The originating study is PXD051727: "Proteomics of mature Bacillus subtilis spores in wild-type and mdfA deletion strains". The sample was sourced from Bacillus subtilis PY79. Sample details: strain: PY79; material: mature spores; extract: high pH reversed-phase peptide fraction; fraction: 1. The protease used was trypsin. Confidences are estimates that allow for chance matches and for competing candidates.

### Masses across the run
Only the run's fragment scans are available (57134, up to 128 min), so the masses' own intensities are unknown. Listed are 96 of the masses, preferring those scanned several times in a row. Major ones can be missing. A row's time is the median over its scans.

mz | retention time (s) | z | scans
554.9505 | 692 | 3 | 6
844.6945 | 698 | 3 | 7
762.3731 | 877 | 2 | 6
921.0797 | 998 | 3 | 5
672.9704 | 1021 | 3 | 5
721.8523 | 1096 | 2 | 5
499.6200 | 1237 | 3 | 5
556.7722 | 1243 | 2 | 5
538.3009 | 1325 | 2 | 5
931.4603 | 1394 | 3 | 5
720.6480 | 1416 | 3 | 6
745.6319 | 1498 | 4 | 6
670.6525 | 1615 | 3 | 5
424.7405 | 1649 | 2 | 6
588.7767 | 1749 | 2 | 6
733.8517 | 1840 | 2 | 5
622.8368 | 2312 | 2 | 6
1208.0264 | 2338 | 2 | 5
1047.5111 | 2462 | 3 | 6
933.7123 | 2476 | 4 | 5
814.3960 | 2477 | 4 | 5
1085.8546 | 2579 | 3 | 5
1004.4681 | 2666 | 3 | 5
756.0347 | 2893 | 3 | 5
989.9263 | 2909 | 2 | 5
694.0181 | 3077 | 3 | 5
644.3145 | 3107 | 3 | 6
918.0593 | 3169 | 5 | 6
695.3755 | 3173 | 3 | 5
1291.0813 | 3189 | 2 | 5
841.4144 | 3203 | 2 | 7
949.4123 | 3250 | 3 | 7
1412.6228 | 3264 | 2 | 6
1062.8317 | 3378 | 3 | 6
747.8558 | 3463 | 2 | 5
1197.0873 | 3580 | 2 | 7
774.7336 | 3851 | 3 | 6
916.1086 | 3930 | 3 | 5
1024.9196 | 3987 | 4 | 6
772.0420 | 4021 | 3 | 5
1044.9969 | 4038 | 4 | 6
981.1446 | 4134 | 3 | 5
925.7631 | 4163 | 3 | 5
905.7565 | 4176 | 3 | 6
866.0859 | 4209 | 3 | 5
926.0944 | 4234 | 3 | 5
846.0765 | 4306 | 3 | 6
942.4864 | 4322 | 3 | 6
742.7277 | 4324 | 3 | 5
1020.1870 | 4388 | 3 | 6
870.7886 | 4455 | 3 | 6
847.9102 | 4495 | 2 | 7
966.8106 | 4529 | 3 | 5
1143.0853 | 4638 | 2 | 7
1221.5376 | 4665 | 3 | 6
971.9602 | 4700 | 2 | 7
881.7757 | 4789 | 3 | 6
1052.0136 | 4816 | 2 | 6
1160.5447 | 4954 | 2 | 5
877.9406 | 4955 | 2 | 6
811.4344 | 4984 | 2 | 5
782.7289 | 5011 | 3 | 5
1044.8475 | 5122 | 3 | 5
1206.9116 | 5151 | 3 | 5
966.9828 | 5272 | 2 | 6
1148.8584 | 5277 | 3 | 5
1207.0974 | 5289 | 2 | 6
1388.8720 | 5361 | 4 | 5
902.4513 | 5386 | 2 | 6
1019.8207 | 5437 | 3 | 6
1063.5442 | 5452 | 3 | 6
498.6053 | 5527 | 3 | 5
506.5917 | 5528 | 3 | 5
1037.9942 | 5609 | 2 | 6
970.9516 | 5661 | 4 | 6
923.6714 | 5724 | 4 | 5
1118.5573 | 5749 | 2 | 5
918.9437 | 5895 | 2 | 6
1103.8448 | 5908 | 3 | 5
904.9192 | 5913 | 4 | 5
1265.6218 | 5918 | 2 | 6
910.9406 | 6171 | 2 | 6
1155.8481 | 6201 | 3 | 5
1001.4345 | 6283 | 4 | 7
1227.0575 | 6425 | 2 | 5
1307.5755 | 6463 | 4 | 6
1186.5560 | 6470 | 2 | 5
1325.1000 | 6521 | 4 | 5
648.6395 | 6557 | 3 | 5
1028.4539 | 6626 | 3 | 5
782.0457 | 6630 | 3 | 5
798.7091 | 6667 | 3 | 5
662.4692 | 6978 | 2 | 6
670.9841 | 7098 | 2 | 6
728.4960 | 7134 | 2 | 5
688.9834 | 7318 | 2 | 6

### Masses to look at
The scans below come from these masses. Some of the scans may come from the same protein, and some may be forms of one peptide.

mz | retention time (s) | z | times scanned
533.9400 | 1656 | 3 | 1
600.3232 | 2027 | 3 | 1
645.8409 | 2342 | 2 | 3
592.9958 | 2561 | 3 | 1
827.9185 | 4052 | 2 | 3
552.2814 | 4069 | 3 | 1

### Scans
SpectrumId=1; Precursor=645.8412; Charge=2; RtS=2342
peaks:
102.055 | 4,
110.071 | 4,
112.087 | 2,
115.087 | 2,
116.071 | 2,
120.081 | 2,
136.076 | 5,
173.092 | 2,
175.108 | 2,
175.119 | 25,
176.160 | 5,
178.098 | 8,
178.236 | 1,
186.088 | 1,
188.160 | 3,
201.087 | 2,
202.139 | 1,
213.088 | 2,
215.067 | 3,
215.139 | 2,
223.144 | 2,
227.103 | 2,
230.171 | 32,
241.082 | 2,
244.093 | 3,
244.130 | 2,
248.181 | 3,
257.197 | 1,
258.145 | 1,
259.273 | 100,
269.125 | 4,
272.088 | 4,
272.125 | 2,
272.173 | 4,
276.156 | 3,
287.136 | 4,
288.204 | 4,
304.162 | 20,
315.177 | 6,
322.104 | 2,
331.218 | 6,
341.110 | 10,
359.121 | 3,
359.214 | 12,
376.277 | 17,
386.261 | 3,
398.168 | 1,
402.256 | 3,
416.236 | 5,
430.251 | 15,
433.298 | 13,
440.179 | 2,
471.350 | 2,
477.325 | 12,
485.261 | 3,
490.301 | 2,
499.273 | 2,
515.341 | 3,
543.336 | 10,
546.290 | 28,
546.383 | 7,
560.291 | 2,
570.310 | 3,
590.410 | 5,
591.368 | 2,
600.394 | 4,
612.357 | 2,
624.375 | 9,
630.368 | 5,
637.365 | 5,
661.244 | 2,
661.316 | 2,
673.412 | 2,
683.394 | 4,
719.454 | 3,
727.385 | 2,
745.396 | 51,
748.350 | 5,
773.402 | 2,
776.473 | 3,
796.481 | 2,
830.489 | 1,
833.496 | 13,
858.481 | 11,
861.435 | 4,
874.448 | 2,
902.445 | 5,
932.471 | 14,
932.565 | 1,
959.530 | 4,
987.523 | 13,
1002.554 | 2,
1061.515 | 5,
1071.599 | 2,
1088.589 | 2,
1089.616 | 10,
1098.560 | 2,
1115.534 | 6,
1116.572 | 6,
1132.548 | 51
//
Top candidate: [+229.1629]-EAISDLEER
Match confidence: 99%
Fragment annotation: 175.119 [y1+] | 304.162 [y2+] | 546.290 [y4+] | 661.316 [y5+] | 748.350 [y6+] | 861.435 [y7+] | 932.471 [y8+] | 359.214 [b1+] | 430.251 [b2+] | 543.336 [b3+] | 630.368 [b4+] | 745.396 [b5+] | 858.481 [b6+] | 987.523 [b7+] | 1116.572 [b8+] | 287.136 [y2-NH3+] | 612.357 [b4-H2O+] | 727.385 [b5-H2O+] | 1098.560 [b8-H2O+] | 331.218 [a1+] | 402.256 [a2+] | 515.341 [a3+] | 830.489 [a6+] | 959.530 [a7+] | 102.055 [imm E] | 112.087 [imm R-NH3] | 230.171 [intact tag]

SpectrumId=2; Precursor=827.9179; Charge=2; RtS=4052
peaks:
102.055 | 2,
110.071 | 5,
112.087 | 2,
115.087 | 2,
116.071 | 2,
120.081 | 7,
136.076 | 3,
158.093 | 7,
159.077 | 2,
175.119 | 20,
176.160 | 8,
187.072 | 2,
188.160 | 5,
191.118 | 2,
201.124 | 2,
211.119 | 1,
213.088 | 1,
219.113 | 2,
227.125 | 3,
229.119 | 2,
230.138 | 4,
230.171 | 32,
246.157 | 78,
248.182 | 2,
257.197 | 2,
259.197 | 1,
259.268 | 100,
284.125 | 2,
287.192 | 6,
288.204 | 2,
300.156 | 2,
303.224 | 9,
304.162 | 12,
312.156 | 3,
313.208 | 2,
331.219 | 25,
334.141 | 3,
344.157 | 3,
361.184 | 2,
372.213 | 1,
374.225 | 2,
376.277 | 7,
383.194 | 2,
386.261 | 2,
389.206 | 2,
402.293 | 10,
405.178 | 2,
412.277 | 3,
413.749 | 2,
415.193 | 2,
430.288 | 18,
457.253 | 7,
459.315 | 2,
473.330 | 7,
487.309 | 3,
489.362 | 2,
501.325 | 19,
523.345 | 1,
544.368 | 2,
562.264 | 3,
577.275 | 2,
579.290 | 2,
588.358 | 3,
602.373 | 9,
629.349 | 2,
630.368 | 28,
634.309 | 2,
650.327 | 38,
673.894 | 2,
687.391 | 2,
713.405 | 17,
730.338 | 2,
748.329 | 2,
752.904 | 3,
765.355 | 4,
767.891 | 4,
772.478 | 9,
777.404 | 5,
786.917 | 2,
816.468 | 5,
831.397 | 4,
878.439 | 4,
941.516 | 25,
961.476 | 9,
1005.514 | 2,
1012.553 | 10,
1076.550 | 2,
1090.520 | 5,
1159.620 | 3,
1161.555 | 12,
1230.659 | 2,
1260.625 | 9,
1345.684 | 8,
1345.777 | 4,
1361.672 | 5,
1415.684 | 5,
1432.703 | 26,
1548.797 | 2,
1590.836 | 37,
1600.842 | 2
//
Top candidate: [+229.1629]-TVAEM[+15.9949]IDAFADAR
Match confidence: 99%
Fragment annotation: 175.119 [y1+] | 246.157 [y2+] | 361.184 [y3+] | 579.290 [y5+] | 650.327 [y6+] | 765.355 [y7+] | 878.439 [y8+] | 331.219 [b1+] | 430.288 [b2+] | 501.325 [b3+] | 630.368 [b4+] | 777.404 [b5+] | 1005.514 [b7+] | 1076.550 [b8+] | 158.093 [y1-NH3+] | 344.157 [y3-NH3+] | 415.193 [y4-NH3+] | 562.264 [y5-NH3+] | 748.329 [y7-NH3+] | 961.476 [y9-CH4SO+] | 1090.520 [y10-CH4SO+] | 1161.555 [y11-CH4SO+] | 1260.625 [y12-CH4SO+] | 412.277 [b2-H2O+] | 713.405 [b5-CH4SO+] | 941.516 [b7-CH4SO+] | 1012.553 [b8-CH4SO+] | 1159.620 [b9-CH4SO+] | 1230.659 [b10-CH4SO+] | 1345.684 [b11-CH4SO+] | 303.224 [a1+] | 402.293 [a2+] | 473.330 [a3+] | 602.373 [a4+] | 300.156 [int(VAE)] | 334.141 [int(DAF)] | 405.178 [int(DAFA)] | 102.055 [imm E] | 112.087 [imm R-NH3] | 120.081 [imm F] | 230.171 [intact tag]
Probably co-isolated: [+229.1629]-GSITLDGK[+229.1629]DVLEM[+15.9949]EVDER, 3+, precursor 827.44. Ions: 304.162 [y2+] | 374.225 [b2+] | 487.309 [b3+] | 588.358 [b4+] | 816.468 [b6+] | 1345.777 [b9+]

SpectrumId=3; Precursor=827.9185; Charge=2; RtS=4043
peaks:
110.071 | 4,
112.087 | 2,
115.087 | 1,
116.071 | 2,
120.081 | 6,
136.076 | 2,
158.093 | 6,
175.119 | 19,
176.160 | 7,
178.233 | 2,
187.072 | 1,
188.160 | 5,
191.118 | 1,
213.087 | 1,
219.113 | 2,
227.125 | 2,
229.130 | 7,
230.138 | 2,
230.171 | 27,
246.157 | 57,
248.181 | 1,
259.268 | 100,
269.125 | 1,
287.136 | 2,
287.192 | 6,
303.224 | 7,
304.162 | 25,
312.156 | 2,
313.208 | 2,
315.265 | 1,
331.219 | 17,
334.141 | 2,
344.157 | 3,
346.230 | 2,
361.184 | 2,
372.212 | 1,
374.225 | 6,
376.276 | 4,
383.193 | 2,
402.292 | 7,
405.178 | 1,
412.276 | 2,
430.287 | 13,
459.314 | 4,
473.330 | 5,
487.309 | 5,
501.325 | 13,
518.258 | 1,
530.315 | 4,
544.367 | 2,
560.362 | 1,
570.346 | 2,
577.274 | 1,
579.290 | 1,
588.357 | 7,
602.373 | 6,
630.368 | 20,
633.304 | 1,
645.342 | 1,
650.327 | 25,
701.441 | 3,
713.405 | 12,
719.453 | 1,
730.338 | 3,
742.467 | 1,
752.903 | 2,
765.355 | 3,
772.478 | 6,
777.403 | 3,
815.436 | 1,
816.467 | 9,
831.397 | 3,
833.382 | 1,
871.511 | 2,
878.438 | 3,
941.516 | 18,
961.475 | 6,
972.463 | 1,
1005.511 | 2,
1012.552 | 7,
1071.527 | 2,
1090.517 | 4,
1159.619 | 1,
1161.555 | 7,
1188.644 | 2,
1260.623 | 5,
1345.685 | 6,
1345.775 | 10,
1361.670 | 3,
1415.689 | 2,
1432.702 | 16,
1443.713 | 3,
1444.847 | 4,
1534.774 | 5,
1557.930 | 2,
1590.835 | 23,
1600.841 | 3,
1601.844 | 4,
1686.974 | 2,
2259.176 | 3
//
The same precursor as scan 2 and at about the same time. The peaks in common include that scan's b7+, y1+, y2+, y3+, y5+, y6+, y7+ and y8+.
Top candidate: [+229.1629]-TVAEM[+15.9949]IDAFADAR
Match confidence: 99%
Fragment annotation: 175.119 [y1+] | 246.157 [y2+] | 361.184 [y3+] | 579.290 [y5+] | 650.327 [y6+] | 765.355 [y7+] | 878.438 [y8+] | 331.219 [b1+] | 430.287 [b2+] | 501.325 [b3+] | 630.368 [b4+] | 777.403 [b5+] | 1005.511 [b7+] | 158.093 [y1-NH3+] | 229.130 [y2-NH3+] | 344.157 [y3-NH3+] | 633.304 [y6-NH3+] | 961.475 [y9-CH4SO+] | 1090.517 [y10-CH4SO+] | 1161.555 [y11-CH4SO+] | 1260.623 [y12-CH4SO+] | 412.276 [b2-H2O+] | 713.405 [b5-CH4SO+] | 941.516 [b7-CH4SO+] | 1012.552 [b8-CH4SO+] | 1159.619 [b9-CH4SO+] | 1345.685 [b11-CH4SO+] | 303.224 [a1+] | 402.292 [a2+] | 473.330 [a3+] | 602.373 [a4+] | 334.141 [int(DAF)] | 405.178 [int(DAFA)] | 112.087 [imm R-NH3] | 120.081 [imm F] | 230.171 [intact tag]
Probably co-isolated: [+229.1629]-GSITLDGK[+229.1629]DVLEM[+15.9949]EVDER, 3+, precursor 827.44. Ions: 304.162 [y2+] | 374.225 [b2+] | 487.309 [b3+] | 518.258 [y4+] | 588.357 [b4+] | 701.441 [b5+] | 816.467 [b6+] | 1345.775 [b9+] | 1444.847 [b10+] | 1557.930 [b11+] | 1686.974 [b12+]

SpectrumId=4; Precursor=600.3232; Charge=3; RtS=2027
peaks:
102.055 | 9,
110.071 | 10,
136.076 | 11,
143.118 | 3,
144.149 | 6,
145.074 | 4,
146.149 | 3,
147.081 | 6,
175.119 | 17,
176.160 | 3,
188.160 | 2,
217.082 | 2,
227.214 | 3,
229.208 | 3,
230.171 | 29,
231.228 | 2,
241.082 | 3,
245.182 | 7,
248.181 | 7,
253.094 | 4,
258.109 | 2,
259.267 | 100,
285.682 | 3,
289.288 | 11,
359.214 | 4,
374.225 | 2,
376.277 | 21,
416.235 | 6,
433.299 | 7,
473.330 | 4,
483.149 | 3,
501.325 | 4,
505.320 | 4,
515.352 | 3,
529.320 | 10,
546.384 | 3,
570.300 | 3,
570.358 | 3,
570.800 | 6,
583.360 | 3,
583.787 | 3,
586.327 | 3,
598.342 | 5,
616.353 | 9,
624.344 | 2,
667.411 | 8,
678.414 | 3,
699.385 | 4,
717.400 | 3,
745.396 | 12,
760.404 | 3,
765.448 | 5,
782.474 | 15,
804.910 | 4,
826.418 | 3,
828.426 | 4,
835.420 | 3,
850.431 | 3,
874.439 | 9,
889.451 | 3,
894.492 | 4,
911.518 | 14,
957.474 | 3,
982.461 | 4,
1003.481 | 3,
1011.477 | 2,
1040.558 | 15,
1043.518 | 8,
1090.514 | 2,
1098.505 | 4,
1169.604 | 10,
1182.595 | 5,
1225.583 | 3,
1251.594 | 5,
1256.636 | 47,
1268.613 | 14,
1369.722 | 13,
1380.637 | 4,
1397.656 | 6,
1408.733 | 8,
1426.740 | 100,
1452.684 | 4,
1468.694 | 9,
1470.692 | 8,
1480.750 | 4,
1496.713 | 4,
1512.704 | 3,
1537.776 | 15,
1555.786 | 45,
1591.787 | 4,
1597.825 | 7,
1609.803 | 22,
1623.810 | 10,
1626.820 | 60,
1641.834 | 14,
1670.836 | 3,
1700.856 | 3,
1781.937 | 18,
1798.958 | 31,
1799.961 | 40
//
Top candidate: [+229.1629]-EAISDLEEREK[+229.1629] and a sodium ion in place of a proton (+21.982 Da), position not fixed by the fragments
Match confidence: 40%
Fragment annotation: 376.277 [y1+] | 505.320 [y2+] | 1169.604 [y7+] | 1256.636 [y8+] | 1369.722 [y9+] | 359.214 [b1+] | 745.396 [b5+] | 717.400 [a5+] | 1798.958 [parent+] | 102.055 [imm E] | 230.171 [intact tag] | 1799.961 [parent+ M+1]

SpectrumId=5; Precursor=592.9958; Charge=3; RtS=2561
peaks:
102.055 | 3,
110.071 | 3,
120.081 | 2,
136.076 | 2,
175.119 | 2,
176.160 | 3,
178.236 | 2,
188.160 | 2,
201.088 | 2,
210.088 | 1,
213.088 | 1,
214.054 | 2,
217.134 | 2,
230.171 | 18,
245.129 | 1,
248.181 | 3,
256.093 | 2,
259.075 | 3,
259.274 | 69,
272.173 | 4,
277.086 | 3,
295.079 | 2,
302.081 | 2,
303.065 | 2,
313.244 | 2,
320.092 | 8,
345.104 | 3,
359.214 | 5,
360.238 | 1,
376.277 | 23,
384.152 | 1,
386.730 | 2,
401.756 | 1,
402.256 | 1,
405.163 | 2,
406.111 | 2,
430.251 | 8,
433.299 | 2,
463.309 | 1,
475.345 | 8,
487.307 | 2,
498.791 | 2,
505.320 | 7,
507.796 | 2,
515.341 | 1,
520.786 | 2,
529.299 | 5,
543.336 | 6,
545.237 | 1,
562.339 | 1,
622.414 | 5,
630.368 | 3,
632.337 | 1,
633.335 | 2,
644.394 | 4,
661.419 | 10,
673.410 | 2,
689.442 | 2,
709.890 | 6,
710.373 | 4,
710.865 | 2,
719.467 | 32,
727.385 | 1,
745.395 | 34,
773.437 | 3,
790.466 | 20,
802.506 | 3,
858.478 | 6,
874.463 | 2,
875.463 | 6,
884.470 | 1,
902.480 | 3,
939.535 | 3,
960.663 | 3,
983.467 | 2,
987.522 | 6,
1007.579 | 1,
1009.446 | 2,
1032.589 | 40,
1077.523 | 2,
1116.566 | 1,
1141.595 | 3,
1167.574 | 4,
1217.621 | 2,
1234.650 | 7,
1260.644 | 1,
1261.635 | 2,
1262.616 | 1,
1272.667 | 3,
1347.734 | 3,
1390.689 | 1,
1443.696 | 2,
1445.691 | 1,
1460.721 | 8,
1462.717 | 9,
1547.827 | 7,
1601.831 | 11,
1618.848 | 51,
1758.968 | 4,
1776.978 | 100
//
Against scan 1, this peptide measures about 486.30 Da heavier. Shared peaks include scan 1's b1+, b2+, b3+, b4+, b5+, b6+, b7+ and b8+. Moved by the same mass: that scan's y1+ to 661.419 (y3+ here), y2+ to 790.466 (y4+ here), y4+ to 1032.589 (y6+ here), y6+ to 1234.650 (y8+ here), y7+ to 1347.734 (y9+ here).
Top candidate: [+229.1629]-EAISDLEEREK[+229.1629]
Match confidence: 99%
Fragment annotation: 376.277 [y1+] | 505.320 [y2+] | 661.419 [y3+] | 790.466 [y4+] | 1032.589 [y6+] | 1234.650 [y8+] | 1347.734 [y9+] | 709.890 [y10++] | 359.214 [b1+] | 430.251 [b2+] | 543.336 [b3+] | 630.368 [b4+] | 745.395 [b5+] | 858.478 [b6+] | 987.522 [b7+] | 1116.566 [b8+] | 1272.667 [b9+] | 487.307 [y2-H2O+] | 644.394 [y3-NH3+] | 773.437 [y4-NH3+] | 386.730 [y4-H2O++] | 902.480 [y5-NH3+] | 507.796 [y6-H2O++] | 1217.621 [y8-NH3+] | 727.385 [b5-H2O+] | 402.256 [a2+] | 515.341 [a3+] | 1776.978 [parent+] | 102.055 [imm E] | 230.171 [intact tag]

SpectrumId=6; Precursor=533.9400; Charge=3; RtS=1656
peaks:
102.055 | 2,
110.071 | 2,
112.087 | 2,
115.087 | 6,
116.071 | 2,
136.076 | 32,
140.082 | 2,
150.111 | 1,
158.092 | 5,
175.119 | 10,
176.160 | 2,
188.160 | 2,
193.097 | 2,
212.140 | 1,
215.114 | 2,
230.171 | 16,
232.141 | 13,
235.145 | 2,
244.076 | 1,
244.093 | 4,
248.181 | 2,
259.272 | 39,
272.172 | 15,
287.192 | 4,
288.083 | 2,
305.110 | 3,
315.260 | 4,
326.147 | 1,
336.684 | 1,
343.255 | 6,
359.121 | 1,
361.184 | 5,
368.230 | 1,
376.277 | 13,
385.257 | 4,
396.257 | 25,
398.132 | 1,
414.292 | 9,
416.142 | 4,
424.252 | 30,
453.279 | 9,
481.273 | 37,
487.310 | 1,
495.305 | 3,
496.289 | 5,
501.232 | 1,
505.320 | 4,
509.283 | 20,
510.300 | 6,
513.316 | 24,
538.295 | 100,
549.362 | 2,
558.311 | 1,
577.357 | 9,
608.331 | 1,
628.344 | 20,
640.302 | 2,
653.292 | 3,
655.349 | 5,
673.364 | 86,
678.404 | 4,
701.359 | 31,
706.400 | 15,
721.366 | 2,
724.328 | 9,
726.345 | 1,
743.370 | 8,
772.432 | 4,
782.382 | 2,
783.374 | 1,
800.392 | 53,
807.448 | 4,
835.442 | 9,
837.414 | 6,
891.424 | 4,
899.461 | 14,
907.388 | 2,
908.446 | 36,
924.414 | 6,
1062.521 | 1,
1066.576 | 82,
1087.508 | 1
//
Top candidate: [+229.1629]-GHGGYVGDDQIPR
Match confidence: 99%
Fragment annotation: 175.119 [y1+] | 272.172 [y2+] | 385.257 [y3+] | 513.316 [y4+] | 628.344 [y5+] | 743.370 [y6+] | 800.392 [y7+] | 899.461 [y8+] | 1062.521 [y9+] | 287.192 [b1+] | 424.252 [b2+] | 481.273 [b3+] | 538.295 [b4+] | 701.359 [b5+] | 1087.508 [b9+] | 158.092 [y1-NH3+] | 368.230 [y3-NH3+] | 495.305 [y4-H2O+] | 496.289 [y4-NH3+] | 726.345 [y6-NH3+] | 782.382 [y7-H2O+] | 396.257 [a2+] | 453.279 [a3+] | 510.300 [a4+] | 673.364 [a5+] | 244.093 [int(DQ)] | 288.083 [int(GDD)] | 359.121 [int(DDQ)] | 416.142 [int(GDDQ)] | 110.071 [imm H] | 112.087 [imm R-NH3] | 136.076 [imm Y] | 230.171 [intact tag]
Probably co-isolated: [+229.1629]-LAYEEGR, 2+, precursor 533.79. Ions: 232.141 [y2+] | 361.184 [y3+] | 414.292 [b2+] | 577.357 [b3+] | 653.292 [y5+] | 706.400 [b4+] | 724.328 [y6+] | 835.442 [b5+]

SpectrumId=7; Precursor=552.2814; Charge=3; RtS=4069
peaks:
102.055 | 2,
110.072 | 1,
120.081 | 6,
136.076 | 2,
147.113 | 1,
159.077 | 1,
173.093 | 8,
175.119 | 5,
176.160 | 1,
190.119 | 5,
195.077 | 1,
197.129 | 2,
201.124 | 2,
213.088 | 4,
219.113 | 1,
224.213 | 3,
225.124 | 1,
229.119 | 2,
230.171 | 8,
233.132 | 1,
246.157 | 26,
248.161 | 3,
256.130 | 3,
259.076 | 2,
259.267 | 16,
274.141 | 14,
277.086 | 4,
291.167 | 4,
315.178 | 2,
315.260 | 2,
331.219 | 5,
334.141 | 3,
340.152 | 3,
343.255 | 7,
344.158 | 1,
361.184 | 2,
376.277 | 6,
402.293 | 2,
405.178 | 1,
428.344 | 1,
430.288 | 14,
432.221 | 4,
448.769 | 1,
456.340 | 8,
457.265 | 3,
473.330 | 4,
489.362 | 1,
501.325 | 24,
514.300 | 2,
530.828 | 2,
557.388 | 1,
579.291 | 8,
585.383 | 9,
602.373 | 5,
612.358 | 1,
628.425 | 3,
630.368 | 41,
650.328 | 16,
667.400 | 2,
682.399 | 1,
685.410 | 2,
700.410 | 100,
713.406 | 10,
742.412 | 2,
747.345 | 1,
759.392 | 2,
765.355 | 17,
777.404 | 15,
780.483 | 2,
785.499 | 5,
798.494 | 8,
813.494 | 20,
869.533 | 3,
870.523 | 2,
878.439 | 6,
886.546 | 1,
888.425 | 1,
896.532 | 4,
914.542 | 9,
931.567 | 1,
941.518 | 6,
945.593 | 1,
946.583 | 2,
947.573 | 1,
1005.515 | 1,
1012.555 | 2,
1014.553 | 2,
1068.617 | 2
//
Same neutral mass as scan 3, at another charge and at about the same time. The peaks in common include that scan's b7+, y1+, y2+, y3+, y5+, y6+, y7+ and y8+.
Top candidate: [+229.1629]-TVAEM[+15.9949]IDAFADAR
Match confidence: 99%
Fragment annotation: 175.119 [y1+] | 246.157 [y2+] | 361.184 [y3+] | 432.221 [y4+] | 579.291 [y5+] | 650.328 [y6+] | 765.355 [y7+] | 878.439 [y8+] | 331.219 [b1+] | 430.288 [b2+] | 501.325 [b3+] | 630.368 [b4+] | 777.404 [b5+] | 1005.515 [b7+] | 344.158 [y3-NH3+] | 747.345 [y7-H2O+] | 612.358 [b4-H2O+] | 713.406 [b5-CH4SO+] | 759.392 [b5-H2O+] | 941.518 [b7-CH4SO+] | 1012.555 [b8-CH4SO+] | 402.293 [a2+] | 473.330 [a3+] | 602.373 [a4+] | 334.141 [int(DAF)] | 405.178 [int(DAFA)] | 102.055 [imm E] | 120.081 [imm F] | 230.171 [intact tag]

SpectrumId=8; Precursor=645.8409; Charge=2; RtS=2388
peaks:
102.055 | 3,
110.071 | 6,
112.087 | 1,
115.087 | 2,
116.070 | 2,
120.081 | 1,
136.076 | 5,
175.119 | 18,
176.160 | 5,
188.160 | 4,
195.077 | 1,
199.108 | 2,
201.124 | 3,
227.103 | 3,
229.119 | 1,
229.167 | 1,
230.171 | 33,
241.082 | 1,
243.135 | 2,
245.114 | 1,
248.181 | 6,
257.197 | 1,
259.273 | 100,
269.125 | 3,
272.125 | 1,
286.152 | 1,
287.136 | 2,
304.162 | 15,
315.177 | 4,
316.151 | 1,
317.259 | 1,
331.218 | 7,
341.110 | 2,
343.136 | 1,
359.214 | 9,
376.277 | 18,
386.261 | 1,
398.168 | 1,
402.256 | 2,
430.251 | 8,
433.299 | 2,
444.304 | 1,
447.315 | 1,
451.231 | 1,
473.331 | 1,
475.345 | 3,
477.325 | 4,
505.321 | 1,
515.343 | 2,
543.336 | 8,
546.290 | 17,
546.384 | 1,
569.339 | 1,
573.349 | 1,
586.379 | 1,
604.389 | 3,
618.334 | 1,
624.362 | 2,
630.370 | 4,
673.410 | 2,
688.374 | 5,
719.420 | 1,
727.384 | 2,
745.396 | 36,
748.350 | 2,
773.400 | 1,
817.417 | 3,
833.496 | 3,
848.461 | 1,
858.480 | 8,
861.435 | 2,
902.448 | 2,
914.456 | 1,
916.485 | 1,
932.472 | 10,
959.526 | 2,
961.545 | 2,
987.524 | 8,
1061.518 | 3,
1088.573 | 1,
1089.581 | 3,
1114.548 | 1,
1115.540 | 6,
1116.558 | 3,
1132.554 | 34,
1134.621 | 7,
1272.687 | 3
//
Same precursor as scan 1. The peaks in common include that scan's b7+, b8+, y1+, y2+, y4+, y6+, y7+ and y8+.
Top candidate: [+229.1629]-EAISDLEER
Match confidence: 99%
Fragment annotation: 175.119 [y1+] | 304.162 [y2+] | 546.290 [y4+] | 748.350 [y6+] | 861.435 [y7+] | 932.472 [y8+] | 359.214 [b1+] | 430.251 [b2+] | 543.336 [b3+] | 630.370 [b4+] | 745.396 [b5+] | 858.480 [b6+] | 987.524 [b7+] | 1116.558 [b8+] | 286.152 [y2-H2O+] | 287.136 [y2-NH3+] | 914.456 [y8-H2O+] | 727.384 [b5-H2O+] | 331.218 [a1+] | 402.256 [a2+] | 515.343 [a3+] | 959.526 [a7+] | 1088.573 [a8+] | 316.151 [int(ISD)] | 102.055 [imm E] | 112.087 [imm R-NH3] | 230.171 [intact tag]
Probably co-isolated: [+229.1629]-TLEDEVK[+229.1629], 2+, precursor 646.38. Ions: 376.277 [y1+] | 444.304 [b2+] | 475.345 [y2+] | 573.349 [b3+] | 604.389 [y3+] | 688.374 [b4+] | 719.420 [y4+] | 817.417 [b5+] | 848.461 [y5+] | 916.485 [b6+] | 961.545 [y6+]

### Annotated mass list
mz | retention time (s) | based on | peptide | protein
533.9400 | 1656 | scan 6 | [+229.1629]-GHGGYVGDDQIPR | menB
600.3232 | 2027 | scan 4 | [+229.1629]-EAISDLEEREK[+229.1629] with a sodium ion in place of a proton (+21.982 Da); the site is not settled (only a guess) | sigF, if the peptide is right
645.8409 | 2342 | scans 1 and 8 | [+229.1629]-EAISDLEER | sigF
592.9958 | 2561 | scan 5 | [+229.1629]-EAISDLEEREK[+229.1629] | sigF
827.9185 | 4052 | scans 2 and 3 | [+229.1629]-TVAEM[+15.9949]IDAFADAR | menB
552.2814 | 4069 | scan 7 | [+229.1629]-TVAEM[+15.9949]IDAFADAR | menB

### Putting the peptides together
- Scans 1, 5 and 8: 2 peptides of RNA polymerase sigma-F factor (sigF, P07860). These scans cover residues 198-208 of its 255 residues. Scan 4 may belong here too.
- Scans 2, 3, 6 and 7: 2 peptides of 1,4-dihydroxy-2-naphthoyl-CoA synthase (menB, P23966). These scans cover residues 39-51 and 79-91 of its 271 residues.